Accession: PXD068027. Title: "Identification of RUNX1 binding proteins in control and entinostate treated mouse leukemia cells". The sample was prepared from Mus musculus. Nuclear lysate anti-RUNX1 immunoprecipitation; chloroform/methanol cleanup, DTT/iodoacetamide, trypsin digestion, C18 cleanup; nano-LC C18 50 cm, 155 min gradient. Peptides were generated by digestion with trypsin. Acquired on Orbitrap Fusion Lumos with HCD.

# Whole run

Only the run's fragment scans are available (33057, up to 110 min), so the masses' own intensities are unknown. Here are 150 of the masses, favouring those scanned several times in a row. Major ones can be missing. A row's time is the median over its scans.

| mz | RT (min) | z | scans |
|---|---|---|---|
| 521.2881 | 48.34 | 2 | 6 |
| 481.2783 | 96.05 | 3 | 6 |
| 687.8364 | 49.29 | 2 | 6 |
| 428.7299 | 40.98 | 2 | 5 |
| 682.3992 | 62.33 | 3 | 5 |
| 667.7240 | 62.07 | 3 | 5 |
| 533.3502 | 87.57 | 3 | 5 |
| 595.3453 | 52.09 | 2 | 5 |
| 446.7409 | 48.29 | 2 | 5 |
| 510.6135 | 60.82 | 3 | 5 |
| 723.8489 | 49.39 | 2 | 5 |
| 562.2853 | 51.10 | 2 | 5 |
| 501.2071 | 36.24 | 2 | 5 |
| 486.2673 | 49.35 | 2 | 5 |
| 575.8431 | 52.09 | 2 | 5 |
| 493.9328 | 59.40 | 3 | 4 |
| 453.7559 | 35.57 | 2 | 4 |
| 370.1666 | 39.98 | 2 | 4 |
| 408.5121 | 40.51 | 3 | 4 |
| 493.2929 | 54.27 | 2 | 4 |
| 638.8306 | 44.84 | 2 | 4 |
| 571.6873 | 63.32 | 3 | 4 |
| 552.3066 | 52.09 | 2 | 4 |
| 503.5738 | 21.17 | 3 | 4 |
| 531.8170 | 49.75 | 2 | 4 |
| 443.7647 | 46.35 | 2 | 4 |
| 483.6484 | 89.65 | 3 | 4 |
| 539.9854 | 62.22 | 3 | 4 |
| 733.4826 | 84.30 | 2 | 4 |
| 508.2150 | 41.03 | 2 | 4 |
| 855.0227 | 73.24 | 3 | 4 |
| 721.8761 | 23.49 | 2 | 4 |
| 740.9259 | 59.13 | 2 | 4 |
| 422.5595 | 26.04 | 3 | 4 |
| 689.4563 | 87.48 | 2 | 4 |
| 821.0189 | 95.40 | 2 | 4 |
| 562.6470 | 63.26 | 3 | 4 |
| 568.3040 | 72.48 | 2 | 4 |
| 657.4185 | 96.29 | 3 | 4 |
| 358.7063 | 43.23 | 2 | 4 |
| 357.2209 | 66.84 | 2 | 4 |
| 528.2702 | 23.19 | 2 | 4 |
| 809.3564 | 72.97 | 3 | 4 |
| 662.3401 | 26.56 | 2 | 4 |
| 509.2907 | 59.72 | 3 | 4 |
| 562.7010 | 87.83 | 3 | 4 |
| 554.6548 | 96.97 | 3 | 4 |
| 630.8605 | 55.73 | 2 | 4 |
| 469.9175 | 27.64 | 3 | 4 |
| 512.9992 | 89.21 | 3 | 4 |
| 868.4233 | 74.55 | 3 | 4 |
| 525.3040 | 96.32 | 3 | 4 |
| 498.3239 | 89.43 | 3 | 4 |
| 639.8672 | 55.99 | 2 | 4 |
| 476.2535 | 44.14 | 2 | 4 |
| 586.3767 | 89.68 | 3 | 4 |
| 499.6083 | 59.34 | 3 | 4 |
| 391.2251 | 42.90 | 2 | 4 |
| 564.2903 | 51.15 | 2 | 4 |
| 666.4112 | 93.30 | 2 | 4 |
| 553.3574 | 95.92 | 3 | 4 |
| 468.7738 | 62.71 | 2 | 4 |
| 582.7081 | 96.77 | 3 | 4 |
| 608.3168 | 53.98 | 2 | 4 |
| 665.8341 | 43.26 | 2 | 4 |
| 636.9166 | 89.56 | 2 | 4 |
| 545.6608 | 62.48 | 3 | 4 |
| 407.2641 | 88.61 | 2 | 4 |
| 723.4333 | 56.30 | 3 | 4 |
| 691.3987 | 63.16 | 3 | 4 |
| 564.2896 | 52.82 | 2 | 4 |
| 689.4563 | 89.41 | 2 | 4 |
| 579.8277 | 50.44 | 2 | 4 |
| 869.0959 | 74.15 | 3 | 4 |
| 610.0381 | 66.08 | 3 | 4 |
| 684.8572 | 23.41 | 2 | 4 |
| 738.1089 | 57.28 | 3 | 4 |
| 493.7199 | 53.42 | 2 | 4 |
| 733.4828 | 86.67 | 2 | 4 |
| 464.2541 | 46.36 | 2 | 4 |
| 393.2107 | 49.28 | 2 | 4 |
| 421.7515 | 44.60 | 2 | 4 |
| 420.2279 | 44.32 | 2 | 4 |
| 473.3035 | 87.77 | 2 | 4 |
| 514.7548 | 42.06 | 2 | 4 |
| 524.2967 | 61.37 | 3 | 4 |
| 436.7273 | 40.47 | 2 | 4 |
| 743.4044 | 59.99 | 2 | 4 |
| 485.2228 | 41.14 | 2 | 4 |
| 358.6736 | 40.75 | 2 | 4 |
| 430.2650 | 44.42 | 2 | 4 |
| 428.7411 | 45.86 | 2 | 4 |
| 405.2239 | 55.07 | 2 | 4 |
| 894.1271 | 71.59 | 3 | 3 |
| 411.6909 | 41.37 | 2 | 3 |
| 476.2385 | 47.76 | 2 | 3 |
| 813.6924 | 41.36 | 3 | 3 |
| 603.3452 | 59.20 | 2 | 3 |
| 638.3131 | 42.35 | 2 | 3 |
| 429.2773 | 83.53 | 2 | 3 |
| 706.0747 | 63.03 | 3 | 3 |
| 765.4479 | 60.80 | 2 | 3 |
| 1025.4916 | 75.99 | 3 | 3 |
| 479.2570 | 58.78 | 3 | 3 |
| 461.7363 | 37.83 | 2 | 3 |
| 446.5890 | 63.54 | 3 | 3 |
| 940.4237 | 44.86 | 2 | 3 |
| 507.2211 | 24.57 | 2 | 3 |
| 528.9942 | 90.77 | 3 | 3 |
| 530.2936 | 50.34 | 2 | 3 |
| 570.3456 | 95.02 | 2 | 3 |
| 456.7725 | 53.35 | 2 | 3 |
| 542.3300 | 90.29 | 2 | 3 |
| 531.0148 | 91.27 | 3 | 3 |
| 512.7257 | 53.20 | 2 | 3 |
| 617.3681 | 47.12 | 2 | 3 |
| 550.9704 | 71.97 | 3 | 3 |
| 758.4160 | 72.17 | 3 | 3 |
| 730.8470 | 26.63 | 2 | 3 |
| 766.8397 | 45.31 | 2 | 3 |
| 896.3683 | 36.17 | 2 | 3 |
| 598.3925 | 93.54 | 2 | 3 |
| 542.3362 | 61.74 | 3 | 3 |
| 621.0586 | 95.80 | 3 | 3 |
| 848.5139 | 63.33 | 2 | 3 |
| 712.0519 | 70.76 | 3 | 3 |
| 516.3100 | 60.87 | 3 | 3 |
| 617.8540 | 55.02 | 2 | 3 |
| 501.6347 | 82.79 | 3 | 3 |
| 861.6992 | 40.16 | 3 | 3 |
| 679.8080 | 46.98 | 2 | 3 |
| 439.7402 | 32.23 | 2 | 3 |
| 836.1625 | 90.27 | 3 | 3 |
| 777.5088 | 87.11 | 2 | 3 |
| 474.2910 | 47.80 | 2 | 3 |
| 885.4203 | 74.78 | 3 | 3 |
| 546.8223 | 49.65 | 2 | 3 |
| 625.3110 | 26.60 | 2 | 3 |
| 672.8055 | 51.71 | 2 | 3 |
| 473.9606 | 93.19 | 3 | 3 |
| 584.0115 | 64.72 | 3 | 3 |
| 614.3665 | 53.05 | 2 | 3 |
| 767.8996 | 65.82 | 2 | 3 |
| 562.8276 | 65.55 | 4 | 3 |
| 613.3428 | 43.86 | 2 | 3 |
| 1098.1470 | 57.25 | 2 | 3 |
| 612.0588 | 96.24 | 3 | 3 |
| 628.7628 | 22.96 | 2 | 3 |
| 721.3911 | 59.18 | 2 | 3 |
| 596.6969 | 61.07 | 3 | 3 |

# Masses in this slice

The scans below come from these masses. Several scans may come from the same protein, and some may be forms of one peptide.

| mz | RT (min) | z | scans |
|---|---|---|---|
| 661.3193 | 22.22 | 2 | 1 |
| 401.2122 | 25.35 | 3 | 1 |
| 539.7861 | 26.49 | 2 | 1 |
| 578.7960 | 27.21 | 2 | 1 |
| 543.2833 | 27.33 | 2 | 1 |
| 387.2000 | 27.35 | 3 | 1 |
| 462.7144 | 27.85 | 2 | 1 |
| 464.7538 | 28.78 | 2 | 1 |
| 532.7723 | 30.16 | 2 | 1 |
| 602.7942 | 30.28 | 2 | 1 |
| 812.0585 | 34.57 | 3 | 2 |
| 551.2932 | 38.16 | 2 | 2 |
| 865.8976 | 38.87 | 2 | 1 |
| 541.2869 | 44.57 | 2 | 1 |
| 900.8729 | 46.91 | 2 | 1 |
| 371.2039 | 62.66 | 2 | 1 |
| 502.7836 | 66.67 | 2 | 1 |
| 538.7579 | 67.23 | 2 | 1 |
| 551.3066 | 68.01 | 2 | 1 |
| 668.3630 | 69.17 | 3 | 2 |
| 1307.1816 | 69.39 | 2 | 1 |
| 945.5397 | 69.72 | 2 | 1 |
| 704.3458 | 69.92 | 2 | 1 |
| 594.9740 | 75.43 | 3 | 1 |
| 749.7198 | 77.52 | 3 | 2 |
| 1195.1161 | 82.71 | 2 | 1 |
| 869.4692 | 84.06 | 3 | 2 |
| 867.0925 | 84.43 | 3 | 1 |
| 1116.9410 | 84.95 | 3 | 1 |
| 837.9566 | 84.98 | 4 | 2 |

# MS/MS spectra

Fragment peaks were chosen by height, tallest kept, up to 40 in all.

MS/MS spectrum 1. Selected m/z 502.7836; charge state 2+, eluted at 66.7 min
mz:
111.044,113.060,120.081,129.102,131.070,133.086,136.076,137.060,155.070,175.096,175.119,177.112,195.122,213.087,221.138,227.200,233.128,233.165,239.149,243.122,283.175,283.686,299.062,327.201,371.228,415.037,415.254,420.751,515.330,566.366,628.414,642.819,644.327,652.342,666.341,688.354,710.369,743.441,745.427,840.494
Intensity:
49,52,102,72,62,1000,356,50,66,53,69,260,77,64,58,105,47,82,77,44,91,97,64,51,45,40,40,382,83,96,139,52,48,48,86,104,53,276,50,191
Suggested sequence: YPDLNLIR isolated at M+1 (95%)
Protein: Nuclear autoantigen Sp-100 (Sp100, O35892) (or a close relative)
Identified fragments: y7++ (420.751) | immonium Y (136.076) | y6 (743.441) | y7 (840.494) | y5 (628.414) | y4 (515.330) | y1 (175.119) | a2 (233.128)

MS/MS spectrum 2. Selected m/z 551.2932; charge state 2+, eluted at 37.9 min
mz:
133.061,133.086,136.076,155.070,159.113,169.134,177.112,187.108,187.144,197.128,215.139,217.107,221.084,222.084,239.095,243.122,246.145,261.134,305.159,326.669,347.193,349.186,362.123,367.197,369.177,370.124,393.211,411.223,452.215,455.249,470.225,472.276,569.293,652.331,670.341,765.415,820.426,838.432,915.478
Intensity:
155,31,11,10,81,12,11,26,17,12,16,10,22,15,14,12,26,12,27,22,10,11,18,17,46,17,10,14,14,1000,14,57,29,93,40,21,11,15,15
Suggested sequence: SVPVGDTVTIN (75%); another sequence or form (25%)
Identified fragments: y1 (133.061) | a2 (159.113) | b2 (187.108) | y2 (246.145) | b9-H2O (838.432) | y9 (915.478) | y3 (347.193)

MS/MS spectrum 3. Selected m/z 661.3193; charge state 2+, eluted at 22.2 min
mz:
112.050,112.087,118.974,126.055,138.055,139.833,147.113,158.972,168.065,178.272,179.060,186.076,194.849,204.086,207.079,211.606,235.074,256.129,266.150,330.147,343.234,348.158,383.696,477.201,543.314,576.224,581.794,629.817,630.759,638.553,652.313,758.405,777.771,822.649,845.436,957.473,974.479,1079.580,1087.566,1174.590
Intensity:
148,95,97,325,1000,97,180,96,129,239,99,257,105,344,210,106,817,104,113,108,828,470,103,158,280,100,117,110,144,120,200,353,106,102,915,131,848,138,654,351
Suggested sequence: M(ox)SLESSQAEPVK (99%)
Protein: Proliferation marker protein Ki-67 (Mki67, E9PVX6)
Identified fragments: y8 (845.436) | y9 (974.479) | y3 (343.234) | b2 (235.074) | y10 (1087.566) | b3 (348.158) | y7 (758.405) | y11 (1174.590) | y5 (543.314) | a2 (207.079) | precursor-H2O++ (652.313) | y1 (147.113) | b4 (477.201) | b3-H2O (330.147)

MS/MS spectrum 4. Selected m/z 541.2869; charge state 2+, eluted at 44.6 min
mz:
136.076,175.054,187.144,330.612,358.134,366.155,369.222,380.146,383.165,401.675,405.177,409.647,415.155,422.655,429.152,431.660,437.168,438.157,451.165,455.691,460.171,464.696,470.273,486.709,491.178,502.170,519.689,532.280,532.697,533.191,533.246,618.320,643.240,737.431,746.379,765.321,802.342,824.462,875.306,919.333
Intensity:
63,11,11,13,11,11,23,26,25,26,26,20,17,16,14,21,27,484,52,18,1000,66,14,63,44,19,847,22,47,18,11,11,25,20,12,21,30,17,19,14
Suggested sequence: QESPGITPPR (90%)
Protein: Proliferation marker protein Ki-67 (Mki67, E9PVX6)
Identified fragments: y3 (369.222) | precursor-H2O++ (532.280) | y7 (737.431) | y8 (824.462) | y4 (470.273)

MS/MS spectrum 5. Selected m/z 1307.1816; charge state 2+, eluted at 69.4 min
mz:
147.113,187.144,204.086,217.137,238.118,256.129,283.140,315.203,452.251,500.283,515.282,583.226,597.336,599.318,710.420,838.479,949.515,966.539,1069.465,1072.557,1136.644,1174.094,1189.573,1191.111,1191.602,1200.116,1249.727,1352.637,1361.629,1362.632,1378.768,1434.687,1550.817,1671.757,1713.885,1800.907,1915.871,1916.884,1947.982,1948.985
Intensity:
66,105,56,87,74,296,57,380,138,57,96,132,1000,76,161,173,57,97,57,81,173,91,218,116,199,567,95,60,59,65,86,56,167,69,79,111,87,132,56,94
Suggested sequence: TLPGTPVFSYGDELGLQGALPGQPAK (99%)
Protein: Amino acid transporter heavy chain SLC3A2 (Slc3a2, P10852)
Identified fragments: y6 (597.336) | y24++ (1200.116) | y3 (315.203) | int PGT (256.129) | y24-NH3++ (1191.602) | y12 (1136.644) | y9 (838.479) | y16 (1550.817) | y7 (710.420) | b5-H2O (452.251) | y24-H2O++ (1191.111) | y18 (1800.907) | a2 (187.144) | y10 (966.539) | y13 (1249.727) | y19 isotope (1948.985) | y14 (1378.768) | y21++ (1072.557) | y17 (1713.885) | int PGTPVF (599.318) | int PGT-H2O (238.118) | y1 (147.113) | y10-NH3 (949.515) | int PGQ (283.140) | y5 (500.283) | y19 (1947.982)

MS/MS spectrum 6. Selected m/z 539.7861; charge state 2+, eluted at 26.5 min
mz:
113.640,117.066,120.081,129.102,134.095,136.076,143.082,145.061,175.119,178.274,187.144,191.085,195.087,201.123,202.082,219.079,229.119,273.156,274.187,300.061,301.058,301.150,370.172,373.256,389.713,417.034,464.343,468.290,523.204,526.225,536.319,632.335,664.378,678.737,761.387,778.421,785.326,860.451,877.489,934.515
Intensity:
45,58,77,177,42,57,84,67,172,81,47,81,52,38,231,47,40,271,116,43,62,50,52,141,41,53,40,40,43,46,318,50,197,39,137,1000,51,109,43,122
Suggested sequence: SGGVNQYVVR (99%)
Protein: Condensin complex subunit 1 (Ncapd2, Q8K2Z4)
Identified fragments: y6 (778.421) | y4 (536.319) | a4 (273.156) | b3 (202.082) | y5 (664.378) | y1 (175.119) | y3 (373.256) | y6-NH3 (761.387) | y8 (934.515) | y2 (274.187) | b2 (145.061) | a2 (117.066) | immonium Y (136.076) | b4 (301.150) | b6-NH3 (526.225) | y7 (877.489) | y6++ (389.713)

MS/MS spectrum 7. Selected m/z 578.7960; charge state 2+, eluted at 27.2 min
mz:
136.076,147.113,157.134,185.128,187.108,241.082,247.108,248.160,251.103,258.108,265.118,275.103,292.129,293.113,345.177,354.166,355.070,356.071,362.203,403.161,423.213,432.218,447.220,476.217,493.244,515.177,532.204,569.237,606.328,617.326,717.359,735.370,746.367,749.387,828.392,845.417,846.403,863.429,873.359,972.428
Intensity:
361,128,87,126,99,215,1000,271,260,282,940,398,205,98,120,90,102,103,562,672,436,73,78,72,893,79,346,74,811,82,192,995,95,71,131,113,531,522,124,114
Suggested sequence: EPLAEAVGGEGK (80%); another sequence or form (20%)
Protein: PHD finger protein 3 (Phf3, B2RQG2), if the peptide is right
Identified fragments: y1 (147.113) | y2-NH3 (187.108) | y8 (746.367) | y7 (617.326) | y5 (447.220) | b8-H2O (749.387)
Likely co-fragmented peptide: EYQELMNTK [z=2] - y2 (248.160) | b2 (293.113) | y3 (362.203) | y4 (493.244) | y5 (606.328) | y6 (735.370) | y7 (863.429)

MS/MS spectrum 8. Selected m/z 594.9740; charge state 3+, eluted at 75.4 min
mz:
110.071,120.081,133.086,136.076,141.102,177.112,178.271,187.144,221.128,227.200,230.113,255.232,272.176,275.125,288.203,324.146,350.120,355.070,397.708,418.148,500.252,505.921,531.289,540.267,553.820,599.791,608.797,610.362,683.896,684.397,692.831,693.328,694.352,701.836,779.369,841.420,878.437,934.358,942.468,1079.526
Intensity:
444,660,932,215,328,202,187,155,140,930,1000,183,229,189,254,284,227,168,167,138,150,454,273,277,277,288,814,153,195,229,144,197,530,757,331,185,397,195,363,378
Suggested sequence: IWHHTFYNELRVAP (60%); another sequence or form (40%)
Protein: Actin, cytoplasmic 2 (Actg1, P63260) (or a close relative), if the peptide is right
Identified fragments: immonium F (120.081) | immonium H (110.071) | y6 (684.397) | a2 (272.176) | immonium Y (136.076)

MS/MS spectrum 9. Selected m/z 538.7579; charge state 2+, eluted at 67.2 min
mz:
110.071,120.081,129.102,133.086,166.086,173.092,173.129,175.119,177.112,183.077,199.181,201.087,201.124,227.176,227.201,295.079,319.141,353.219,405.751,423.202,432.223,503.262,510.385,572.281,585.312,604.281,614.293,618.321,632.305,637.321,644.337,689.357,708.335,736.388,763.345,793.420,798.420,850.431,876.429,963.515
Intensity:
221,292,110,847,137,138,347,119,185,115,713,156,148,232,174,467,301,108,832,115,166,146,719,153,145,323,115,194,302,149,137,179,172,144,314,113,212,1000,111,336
Suggested sequence: EALMEALHY (99%)
Protein: Exportin-1 (Xpo1, Q6P5F9)
Identified fragments: y6 (763.345) | y5 (632.305) | y2 (319.141) | immonium H (110.071) | y3 (432.223) | b2 (201.087) | y4 (503.262) | a2 (173.092) | y5-H2O (614.293) | b2-H2O (183.077) | y7 (876.429)

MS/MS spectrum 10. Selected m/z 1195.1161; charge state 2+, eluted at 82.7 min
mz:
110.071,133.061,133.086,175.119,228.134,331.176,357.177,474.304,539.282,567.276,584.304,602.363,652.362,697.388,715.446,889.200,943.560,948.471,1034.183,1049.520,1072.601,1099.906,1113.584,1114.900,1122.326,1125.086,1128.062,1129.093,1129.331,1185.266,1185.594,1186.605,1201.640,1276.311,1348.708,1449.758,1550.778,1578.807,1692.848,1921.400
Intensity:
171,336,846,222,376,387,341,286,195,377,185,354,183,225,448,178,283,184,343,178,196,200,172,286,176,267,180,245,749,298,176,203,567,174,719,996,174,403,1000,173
Suggested sequence: IGGLENLNETFEEDIIQSVLR (99%)
Protein: Wings apart-like protein homolog (Wapl, Q65Z40)
Identified fragments: y14 (1692.848) | y12 (1449.758) | y11 (1348.708) | y10 (1201.640) | y6 (715.446) | y13 (1578.807) | b6-NH3 (567.276) | b3 (228.134) | y5 (602.363) | int LEN (357.177) | y4 (474.304) | y8 (943.560) | b7 (697.388) | y1 (175.119) | precursor-NH3++ (1186.605) | y9 (1072.601) | b6 (584.304)

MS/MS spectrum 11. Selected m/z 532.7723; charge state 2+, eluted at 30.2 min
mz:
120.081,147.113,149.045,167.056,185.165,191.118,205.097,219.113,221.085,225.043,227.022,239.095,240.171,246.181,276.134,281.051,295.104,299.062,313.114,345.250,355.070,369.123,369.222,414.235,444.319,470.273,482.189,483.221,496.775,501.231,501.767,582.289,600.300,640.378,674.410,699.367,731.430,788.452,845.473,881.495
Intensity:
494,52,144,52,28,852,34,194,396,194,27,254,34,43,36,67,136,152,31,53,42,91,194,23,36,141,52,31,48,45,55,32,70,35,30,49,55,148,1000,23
Suggested sequence: (pyro)-QESPGITPPR (90%)
Protein: Proliferation marker protein Ki-67 (Mki67, E9PVX6)
Identified fragments: y3 (369.222) | y4 (470.273) | b5 (482.189) | y6 (640.378)
Likely co-fragmented peptide: AFGGGTEVVVK [z=2] - y1 (147.113) | b2 (219.113) | y2 (246.181) | b3 (276.134) | y3 (345.250) | y4 (444.319) | y6 (674.410) | y7 (731.430) | y8 (788.452) | y9 (845.473)

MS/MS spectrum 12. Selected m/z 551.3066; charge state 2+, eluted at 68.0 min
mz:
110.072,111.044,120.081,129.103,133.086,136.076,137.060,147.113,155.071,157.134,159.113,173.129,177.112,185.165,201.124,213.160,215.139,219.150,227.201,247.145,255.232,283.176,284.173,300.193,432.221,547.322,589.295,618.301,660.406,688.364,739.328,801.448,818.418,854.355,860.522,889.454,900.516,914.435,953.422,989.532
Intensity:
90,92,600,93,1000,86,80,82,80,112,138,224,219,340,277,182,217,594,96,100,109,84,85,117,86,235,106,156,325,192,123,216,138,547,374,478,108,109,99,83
Suggested sequence: LVASLWGAER (90%)
Protein: Wings apart-like protein homolog (Wapl, Q65Z40)
Identified fragments: y8 (889.454) | a2 (185.165) | b2 (213.160) | y5 (618.301) | y7 (818.418) | y4 (432.221)

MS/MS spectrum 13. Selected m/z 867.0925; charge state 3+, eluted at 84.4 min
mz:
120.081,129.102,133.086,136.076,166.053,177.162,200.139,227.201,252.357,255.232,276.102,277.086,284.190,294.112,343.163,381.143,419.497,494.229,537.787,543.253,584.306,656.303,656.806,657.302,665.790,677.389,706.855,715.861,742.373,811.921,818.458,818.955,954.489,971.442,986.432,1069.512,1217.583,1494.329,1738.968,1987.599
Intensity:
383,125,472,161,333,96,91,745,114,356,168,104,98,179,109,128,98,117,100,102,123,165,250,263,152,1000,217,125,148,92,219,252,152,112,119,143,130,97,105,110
Suggested sequence: LDNLQQEIDFLTALYQAELSQM(ox) (90%)
Protein: Keratin, type II cytoskeletal 1 (KRT1, P04264, Homo sapiens) (or a close relative), a common contaminant
Identified fragments: immonium F (120.081) | y1 (166.053) | y2 (294.112) | y2-H2O (276.102) | immonium Y (136.076) | b8 (954.489) | b9 (1069.512) | y3 (381.143) | b5 (584.306) | y4 (494.229) | b3 (343.163) | y2-NH3 (277.086)

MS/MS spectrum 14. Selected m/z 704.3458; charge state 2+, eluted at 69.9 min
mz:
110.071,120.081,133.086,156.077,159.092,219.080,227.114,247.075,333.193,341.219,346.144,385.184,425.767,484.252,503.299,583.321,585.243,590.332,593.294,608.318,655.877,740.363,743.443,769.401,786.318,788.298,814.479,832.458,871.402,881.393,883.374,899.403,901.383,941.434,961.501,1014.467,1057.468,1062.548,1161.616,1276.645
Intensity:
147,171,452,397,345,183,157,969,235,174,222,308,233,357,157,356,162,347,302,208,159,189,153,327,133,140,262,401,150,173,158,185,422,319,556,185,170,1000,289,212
Suggested sequence: MDVTEEISGLWK (99%)
Protein: Proliferation marker protein Ki-67 (Mki67, E9PVX6)
Identified fragments: y9 (1062.548) | b2 (247.075) | y8 (961.501) | y7 (832.458) | y5 (590.332) | immonium W (159.092) | y10 (1161.616) | y2 (333.193) | b3 (346.144) | y11 (1276.645) | a2 (219.080) | y4 (503.299)

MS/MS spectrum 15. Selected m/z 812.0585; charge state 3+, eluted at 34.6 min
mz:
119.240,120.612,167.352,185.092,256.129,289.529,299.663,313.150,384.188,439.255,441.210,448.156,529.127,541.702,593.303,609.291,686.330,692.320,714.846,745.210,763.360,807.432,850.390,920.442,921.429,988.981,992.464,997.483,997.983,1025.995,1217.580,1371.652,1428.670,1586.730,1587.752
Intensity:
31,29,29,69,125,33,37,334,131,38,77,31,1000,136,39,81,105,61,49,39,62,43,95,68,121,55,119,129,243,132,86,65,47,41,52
Suggested sequence: (ac)-AAAGAGPGPGVSAGPGPGAAASATTAEDR (99%)
Protein: Set1/Ash2 histone methyltransferase complex subunit ASH2 (Ash2l, Q91X20)
Identified fragments: b4 (313.150) | y23++ isotope (997.983) | y24++ (1025.995) | b5 (384.188) | y23++ (997.483) | b3 (256.129) | y9 (921.429) | y10 (992.464) | y15++ (686.330) | y8 (850.390) | b16 (1217.580) | y13++ (609.291) | b6 (441.210) | b2 (185.092) | y21++ (920.442) | y7 (763.360) | y6 (692.320) | y16++ (714.846) | y16 (1428.670) | y18 (1586.730)

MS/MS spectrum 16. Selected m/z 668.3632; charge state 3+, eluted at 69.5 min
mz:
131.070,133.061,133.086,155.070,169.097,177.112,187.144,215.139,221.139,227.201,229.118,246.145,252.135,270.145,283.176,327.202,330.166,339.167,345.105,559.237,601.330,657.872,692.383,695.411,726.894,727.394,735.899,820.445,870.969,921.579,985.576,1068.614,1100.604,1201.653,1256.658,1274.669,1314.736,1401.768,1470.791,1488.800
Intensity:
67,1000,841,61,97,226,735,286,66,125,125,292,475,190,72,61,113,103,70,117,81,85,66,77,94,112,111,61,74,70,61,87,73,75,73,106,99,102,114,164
Suggested sequence: TLDNDIM(ox)LIKLSSPVTLN (90%)
Protein: trypsin (Try10, Q792Z1)
Identified fragments: y1 (133.061) | a2 (187.144) | y2 (246.145) | b2 (215.139) | y2-NH3 (229.118) | b5 (559.237) | b3 (330.166) | y12-NH3 (1314.736) | y12-NH3++ (657.872) | int DND (345.105)

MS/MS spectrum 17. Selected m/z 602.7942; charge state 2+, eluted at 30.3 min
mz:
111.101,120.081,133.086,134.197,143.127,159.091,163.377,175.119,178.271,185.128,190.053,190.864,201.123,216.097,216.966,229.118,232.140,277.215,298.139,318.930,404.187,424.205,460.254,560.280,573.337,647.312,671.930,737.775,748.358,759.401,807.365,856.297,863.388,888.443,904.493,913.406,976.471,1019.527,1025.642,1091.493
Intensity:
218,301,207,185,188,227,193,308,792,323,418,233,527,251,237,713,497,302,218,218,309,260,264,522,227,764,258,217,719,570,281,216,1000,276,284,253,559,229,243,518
Suggested sequence: LDLDTSGVGDGR (99%)
Protein: Sialoadhesin (Siglec1, Q62230)
Identified fragments: y9 (863.388) | y7 (647.312) | y8 (748.358) | b2 (229.118) | y10 (976.471) | a2 (201.123) | y6 (560.280) | y11 (1091.493) | y2 (232.140) | y4 (404.187) | y1 (175.119)

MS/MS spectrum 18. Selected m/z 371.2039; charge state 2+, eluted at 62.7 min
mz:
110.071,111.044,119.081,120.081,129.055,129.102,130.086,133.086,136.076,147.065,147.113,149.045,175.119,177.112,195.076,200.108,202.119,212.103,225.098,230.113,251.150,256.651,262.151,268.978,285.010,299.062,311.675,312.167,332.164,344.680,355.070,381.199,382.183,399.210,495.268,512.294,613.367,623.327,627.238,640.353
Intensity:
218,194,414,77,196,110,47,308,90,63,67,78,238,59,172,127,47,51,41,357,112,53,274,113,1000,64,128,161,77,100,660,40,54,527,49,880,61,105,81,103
Suggested sequence: TGALHSR (99%)
Protein: Forkhead box protein L2 (Foxl2, O88470)
Identified fragments: y4 (512.294) | y3 (399.210) | b3 (230.113) | y2 (262.151) | y1 (175.119) | immonium H (110.071) | y6-NH3++ (312.167) | y6-H2O++ (311.675) | int LH (251.150) | y6-NH3 (623.327) | y6 (640.353) | y3-NH3 (382.183) | y4++ (256.651) | b3-H2O (212.103) | y4-NH3 (495.268) | a3 (202.119) | int HS (225.098) | y3-H2O (381.199)

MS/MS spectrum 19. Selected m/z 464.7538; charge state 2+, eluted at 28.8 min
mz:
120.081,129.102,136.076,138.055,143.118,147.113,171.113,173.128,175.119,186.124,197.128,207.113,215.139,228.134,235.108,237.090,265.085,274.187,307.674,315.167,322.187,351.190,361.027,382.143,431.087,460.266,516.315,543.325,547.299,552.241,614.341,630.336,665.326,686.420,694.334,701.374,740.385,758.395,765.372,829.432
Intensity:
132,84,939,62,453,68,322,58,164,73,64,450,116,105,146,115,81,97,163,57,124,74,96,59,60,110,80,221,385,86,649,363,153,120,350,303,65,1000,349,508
Suggested sequence: VAGSPGWVR (99%)
Protein: Amino acid transporter heavy chain SLC3A2 (Slc3a2, P10852)
Identified fragments: y7 (758.395) | y5 (614.341) | y8 (829.432) | a2 (143.118) | b2 (171.113) | y6 (701.374) | y1 (175.119) | y5++ (307.674) | y3 (460.266) | b3 (228.134) | y2 (274.187) | y6++ (351.190) | y7-H2O (740.385) | b4 (315.167)
Likely co-fragmented peptide: YAM(ox)SWVR [z=2] - b2 (235.108) | b3 (382.143) | y4 (547.299) | y5 (694.334) | y6 (765.372)

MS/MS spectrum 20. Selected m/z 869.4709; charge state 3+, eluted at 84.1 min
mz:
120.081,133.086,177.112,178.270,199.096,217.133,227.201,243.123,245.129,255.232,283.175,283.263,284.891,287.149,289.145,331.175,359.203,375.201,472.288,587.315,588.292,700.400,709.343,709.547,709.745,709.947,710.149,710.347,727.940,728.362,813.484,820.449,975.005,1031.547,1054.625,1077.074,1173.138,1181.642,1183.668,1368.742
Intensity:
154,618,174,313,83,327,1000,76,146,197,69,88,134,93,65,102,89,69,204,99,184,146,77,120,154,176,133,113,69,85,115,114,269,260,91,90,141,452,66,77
Suggested sequence: FPPLGTLFDHLNAEQLILDLPSR (90%)
Protein: DNA replication ATP-dependent helicase/nuclease DNA2 (Dna2, Q6ZQJ5)
Identified fragments: y21++ (1181.642) | a2 (217.133) | y4 (472.288) | immonium F (120.081) | b2 (245.129) | y6 (700.400) | b21++ (1173.138) | y7 (813.484) | y22+++ (820.449) | y5 (587.315) | y9 (1054.625) | y3 (359.203) | y12 (1368.742) | y10 (1183.668)

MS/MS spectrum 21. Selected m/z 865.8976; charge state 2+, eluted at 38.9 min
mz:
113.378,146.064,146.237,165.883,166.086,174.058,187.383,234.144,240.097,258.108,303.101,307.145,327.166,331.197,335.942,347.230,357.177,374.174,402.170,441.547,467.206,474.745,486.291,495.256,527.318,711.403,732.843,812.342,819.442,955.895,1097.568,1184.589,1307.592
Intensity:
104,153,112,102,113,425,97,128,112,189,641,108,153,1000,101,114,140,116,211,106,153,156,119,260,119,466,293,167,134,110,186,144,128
Suggested sequence: APGTPAPVQEENDSTAF (90%)
Protein: Proliferation marker protein Ki-67 (Mki67, E9PVX6)
Identified fragments: b6 (495.256) | b4 (327.166) | b9 (819.442) | y12 (1307.592) | y1 (166.086)

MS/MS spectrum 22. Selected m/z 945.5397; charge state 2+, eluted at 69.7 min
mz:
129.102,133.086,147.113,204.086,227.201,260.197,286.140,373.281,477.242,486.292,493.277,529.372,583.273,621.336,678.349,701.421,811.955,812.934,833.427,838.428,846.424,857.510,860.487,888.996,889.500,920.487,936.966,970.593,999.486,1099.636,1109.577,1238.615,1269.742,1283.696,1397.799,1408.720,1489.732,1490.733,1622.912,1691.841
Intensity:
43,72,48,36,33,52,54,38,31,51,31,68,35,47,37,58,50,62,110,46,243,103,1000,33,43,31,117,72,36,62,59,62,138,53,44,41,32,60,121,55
Suggested sequence: LGPPQQGLELGVGDGVLLK (99%)
Protein: DNA ligase 1 (Lig1, P37913)
Identified fragments: y17++ (860.487) | y13 (1269.742) | y16 (1622.912) | y9 (857.510) | y10 (970.593) | y5 (529.372) | y11 (1099.636) | y7 (701.421) | y2 (260.197) | y16++ (811.955) | y1 (147.113) | b6 (621.336) | y14 (1397.799) | y1-H2O (129.102) | y18++ isotope (889.500) | y3 (373.281) | y18++ (888.996) | b9 (920.487) | b5 (493.277)

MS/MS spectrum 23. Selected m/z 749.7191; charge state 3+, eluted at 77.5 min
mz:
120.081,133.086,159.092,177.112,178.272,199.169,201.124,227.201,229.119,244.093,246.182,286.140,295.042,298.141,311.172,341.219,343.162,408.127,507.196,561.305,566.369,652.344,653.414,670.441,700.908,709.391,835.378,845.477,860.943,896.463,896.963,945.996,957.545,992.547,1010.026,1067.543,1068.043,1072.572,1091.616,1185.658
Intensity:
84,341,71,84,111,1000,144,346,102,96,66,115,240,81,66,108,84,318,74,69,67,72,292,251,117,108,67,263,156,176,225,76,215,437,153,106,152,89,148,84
Suggested sequence: IDGAVAPDHWLDPSIVWEVK (99%)
Protein: DNA ligase 1 (Lig1, P37913)
Identified fragments: y15++ isotope (896.963) | y8 (957.545) | y15++ (896.463) | y14++ (860.943) | y18++ (1010.026) | y19++ isotope (1068.043) | a2 (201.124) | b3 (286.140) | y19++ (1067.543) | b2 (229.119) | int DGA (244.093) | y9 (1072.572) | int DGAV (343.162) | y10 (1185.658) | y16++ (945.996) | immonium W (159.092) | y4 (561.305) | y2 (246.182)

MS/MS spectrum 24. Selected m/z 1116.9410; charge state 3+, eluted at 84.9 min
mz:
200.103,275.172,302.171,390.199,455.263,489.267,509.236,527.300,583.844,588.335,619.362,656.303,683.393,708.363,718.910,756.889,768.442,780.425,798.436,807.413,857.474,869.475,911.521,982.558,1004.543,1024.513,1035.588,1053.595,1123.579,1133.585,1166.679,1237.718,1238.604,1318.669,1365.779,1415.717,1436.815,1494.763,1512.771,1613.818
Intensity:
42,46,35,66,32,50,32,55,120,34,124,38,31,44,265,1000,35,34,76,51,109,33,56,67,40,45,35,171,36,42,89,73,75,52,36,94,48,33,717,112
Suggested sequence: LGLAEQSVLAALAQAVSLTPPGQEFPTAVVDAGK (99%)
Protein: a variant or close relative of DNA ligase 1 (Lig1, P37913)
Identified fragments: y15++ (756.889) | y15 (1512.771) | b11 (1053.595) | y16 (1613.818) | y9 (857.474) | y14 (1415.717) | b12 (1166.679) | b8 (798.436) | b13 (1237.718) | b10 (982.558) | y4 (390.199) | b9 (911.521) | y13 (1318.669) | y16++ (807.413) | y5 (489.267) | b15 (1436.815) | y3 (275.172) | y14++ (708.363) | y11 (1133.585) | int AQ (200.103) | y10 (1004.543) | int PPGQEF (656.303) | b14 (1365.779) | int SLT (302.171) | b11-H2O (1035.588) | b8-H2O (780.425) | y6 (588.335) | y15-H2O (1494.763) | int PPGQE (509.236)

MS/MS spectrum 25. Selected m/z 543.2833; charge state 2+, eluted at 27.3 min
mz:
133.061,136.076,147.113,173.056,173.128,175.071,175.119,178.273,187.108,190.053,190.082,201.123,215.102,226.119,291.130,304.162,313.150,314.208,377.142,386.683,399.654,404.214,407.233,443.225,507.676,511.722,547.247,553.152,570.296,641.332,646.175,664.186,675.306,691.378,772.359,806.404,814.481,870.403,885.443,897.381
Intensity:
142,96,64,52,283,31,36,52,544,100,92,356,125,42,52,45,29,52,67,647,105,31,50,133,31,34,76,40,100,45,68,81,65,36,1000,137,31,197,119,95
Suggested sequence: SLLPQNEER (99%)
Protein: Nuclear autoantigen Sp-100 (Sp100, O35892)
Identified fragments: y6 (772.359) | y6++ (386.683) | b2 (201.123) | a2 (173.128) | y7++ (443.225) | y7 (885.443) | y4 (547.247) | y5 (675.306) | b3 (314.208) | y2 (304.162) | int PQ (226.119) | y1 (175.119)

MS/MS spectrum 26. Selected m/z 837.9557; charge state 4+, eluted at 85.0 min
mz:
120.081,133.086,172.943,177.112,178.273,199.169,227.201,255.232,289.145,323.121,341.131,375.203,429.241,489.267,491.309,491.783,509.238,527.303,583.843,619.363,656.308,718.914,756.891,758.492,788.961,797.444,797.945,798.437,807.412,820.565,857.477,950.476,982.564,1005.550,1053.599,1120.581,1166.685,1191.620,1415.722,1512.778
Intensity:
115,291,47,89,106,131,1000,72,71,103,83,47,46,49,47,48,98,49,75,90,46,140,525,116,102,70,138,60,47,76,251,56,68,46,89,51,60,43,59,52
The same neutral mass as scan 24, at another charge and at about the same time. The peaks in common include scan 24's b11, b12, y5, y9, y14, y15, y15++ and y16++.
Suggested sequence: LGLAEQSVLAALAQAVSLTPPGQEFPTAVVDAGK (90%)
Protein: a variant or close relative of DNA ligase 1 (Lig1, P37913)
Identified fragments: y15++ (756.891) | y9 (857.477) | immonium F (120.081) | int PPGQE (509.238) | b11 (1053.599) | b10 (982.564) | b8 (798.437) | b12 (1166.685) | y14 (1415.722) | y15 (1512.778) | y5 (489.267) | y16++ (807.412) | y9++ (429.241) | int PPGQEF (656.308)
Likely co-fragmented peptide: GYDFAAVLEWFAER [z=2] - y3 (375.203) | y7 (950.476) | y9 (1120.581) | y10 (1191.620)

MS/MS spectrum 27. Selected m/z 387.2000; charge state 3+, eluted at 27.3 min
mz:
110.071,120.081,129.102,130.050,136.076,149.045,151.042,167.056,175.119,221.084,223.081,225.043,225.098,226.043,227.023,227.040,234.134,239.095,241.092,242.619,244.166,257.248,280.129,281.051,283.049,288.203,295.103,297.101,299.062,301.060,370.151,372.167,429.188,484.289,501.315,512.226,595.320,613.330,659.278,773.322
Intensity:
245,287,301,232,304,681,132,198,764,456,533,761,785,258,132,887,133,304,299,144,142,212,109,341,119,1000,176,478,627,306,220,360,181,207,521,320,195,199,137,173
Suggested sequence: SHFGTENVLR (99%)
Protein: Extended synaptotagmin-1 (Esyt1, Q3U7R1)
Identified fragments: y2 (288.203) | b2 (225.098) | y1 (175.119) | y4 (501.315) | b3 (372.167) | b5-H2O (512.226) | immonium F (120.081) | immonium H (110.071) | y4-NH3 (484.289) | y5-NH3 (613.330) | b4 (429.188) | b7 (773.322) | b6 (659.278)

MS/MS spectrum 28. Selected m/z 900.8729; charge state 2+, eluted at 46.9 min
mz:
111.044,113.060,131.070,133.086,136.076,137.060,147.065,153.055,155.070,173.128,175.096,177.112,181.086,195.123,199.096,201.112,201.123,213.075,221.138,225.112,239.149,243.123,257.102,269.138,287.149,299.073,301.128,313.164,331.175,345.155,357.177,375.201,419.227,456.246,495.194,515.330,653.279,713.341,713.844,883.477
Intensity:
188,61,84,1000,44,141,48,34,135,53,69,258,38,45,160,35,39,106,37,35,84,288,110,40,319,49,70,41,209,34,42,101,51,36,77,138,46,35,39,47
Suggested sequence: not identified

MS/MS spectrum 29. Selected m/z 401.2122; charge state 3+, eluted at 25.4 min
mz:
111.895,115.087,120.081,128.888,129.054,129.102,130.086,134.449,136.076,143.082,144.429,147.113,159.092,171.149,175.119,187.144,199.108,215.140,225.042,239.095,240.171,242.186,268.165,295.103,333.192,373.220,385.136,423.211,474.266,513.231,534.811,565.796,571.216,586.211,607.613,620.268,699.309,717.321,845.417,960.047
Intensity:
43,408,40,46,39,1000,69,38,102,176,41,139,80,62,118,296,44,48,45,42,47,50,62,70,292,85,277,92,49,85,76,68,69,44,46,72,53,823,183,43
Suggested sequence: AATIKPGDDWK (99%)
Protein: Probable ATP-dependent RNA helicase DDX6 (Ddx6, P54823)
Identified fragments: y1-H2O (129.102) | y6 (717.321) | a2 (115.087) | int TI-CO (187.144) | y2 (333.192) | int PGDD (385.136) | y7 (845.417) | b2 (143.082) | y1 (147.113) | y7++ (423.211) | immonium W (159.092) | y5 (620.268) | int PGDDW (571.216) | y1-NH3 (130.086) | y10++ (565.796) | y6-H2O (699.309) | int IK (242.186) | int TI (215.140)

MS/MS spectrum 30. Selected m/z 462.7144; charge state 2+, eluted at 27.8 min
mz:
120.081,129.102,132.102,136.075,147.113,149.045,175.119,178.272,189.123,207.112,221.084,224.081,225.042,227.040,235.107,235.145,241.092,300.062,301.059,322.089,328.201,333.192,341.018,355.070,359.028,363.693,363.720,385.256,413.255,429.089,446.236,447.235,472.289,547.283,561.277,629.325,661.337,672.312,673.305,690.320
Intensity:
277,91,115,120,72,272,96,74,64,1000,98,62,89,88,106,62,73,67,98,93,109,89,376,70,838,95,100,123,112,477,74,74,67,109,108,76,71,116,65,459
Suggested sequence: SFENNWK (99%)
Protein: ATP-dependent 6-phosphofructokinase, liver type (Pfkl, P12382)
Identified fragments: a2 (207.112) | y5 (690.320) | immonium F (120.081) | y5-H2O (672.312) | y4 (561.277) | b2 (235.107) | y1-H2O (129.102) | y2 (333.192) | y3 (447.235) | y1 (147.113)

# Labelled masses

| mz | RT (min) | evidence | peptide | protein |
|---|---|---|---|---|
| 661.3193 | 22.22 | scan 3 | M(ox)SLESSQAEPVK | Mki67 |
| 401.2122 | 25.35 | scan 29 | AATIKPGDDWK | Ddx6 |
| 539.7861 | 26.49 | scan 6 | SGGVNQYVVR | Ncapd2 |
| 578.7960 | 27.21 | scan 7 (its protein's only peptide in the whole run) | EPLAEAVGGEGK (uncertain) | Phf3, if the peptide is right (rests on one peptide) |
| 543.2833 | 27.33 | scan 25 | SLLPQNEER | Sp100 |
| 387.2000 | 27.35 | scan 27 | SHFGTENVLR | Esyt1 |
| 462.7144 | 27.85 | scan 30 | SFENNWK | Pfkl |
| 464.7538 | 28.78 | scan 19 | VAGSPGWVR | Slc3a2 |
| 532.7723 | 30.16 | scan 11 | (pyro)-QESPGITPPR | Mki67 |
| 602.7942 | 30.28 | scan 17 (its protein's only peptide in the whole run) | LDLDTSGVGDGR | Siglec1 (rests on one peptide) |
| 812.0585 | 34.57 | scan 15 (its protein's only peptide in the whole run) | (ac)-AAAGAGPGPGVSAGPGPGAAASATTAEDR | Ash2l (rests on one peptide) |
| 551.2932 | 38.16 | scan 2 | SVPVGDTVTIN (uncertain) | - |
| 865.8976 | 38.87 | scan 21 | APGTPAPVQEENDSTAF | Mki67 |
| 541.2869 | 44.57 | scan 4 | QESPGITPPR | Mki67 |
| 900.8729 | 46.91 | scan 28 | not assigned | - |
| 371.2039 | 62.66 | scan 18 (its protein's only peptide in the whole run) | TGALHSR | Foxl2 (rests on one peptide) |
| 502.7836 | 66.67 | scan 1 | YPDLNLIR isolated at M+1 | Sp100 (or a close relative) |
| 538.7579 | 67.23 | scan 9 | EALMEALHY | Xpo1 |
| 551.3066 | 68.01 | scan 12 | LVASLWGAER | Wapl |
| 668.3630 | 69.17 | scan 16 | TLDNDIM(ox)LIKLSSPVTLN | Try10 |
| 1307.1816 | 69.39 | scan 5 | TLPGTPVFSYGDELGLQGALPGQPAK | Slc3a2 |
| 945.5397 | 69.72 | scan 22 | LGPPQQGLELGVGDGVLLK | Lig1 |
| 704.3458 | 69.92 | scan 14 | MDVTEEISGLWK | Mki67 |
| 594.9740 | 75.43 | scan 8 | IWHHTFYNELRVAP (uncertain) | Actg1 (or a close relative), if the peptide is right |
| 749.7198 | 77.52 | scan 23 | IDGAVAPDHWLDPSIVWEVK | Lig1 |
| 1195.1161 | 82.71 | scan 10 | IGGLENLNETFEEDIIQSVLR | Wapl |
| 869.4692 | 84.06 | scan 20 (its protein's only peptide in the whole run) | FPPLGTLFDHLNAEQLILDLPSR | Dna2 (rests on one peptide) |
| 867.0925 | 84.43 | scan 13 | LDNLQQEIDFLTALYQAELSQM(ox) | KRT1 of Homo sapiens (or a close relative), a contaminant |
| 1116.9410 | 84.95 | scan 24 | LGLAEQSVLAALAQAVSLTPPGQEFPTAVVDAGK | a variant or close relative of Lig1 |
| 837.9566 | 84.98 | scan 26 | LGLAEQSVLAALAQAVSLTPPGQEFPTAVVDAGK | a variant or close relative of Lig1 |

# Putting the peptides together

- Scans 1 and 25: 2 peptides of Nuclear autoantigen Sp-100 (Sp100, O35892). These scans cover residues 106-113 and 214-222 of its 482 residues. 1 of the peptides could also come from a close relative.
- Scans 3, 4, 11, 14 and 21: 4 peptides of Proliferation marker protein Ki-67 (Mki67, E9PVX6). These scans cover residues 521-530, 1156-1172, 1351-1362 and 1610-1621 of its 3177 residues.
- Scans 5 and 19: 2 peptides of Amino acid transporter heavy chain SLC3A2 (Slc3a2, P10852). These scans cover residues 65-73 and 353-378 of its 526 residues.
- Scans 10 and 12: 2 peptides of Wings apart-like protein homolog (Wapl, Q65Z40). These scans cover residues 277-297 and 854-863 of its 1200 residues.
- Scans 22, 23, 24 and 26: 3 peptides of DNA ligase 1 (Lig1, P37913) or of its close relatives.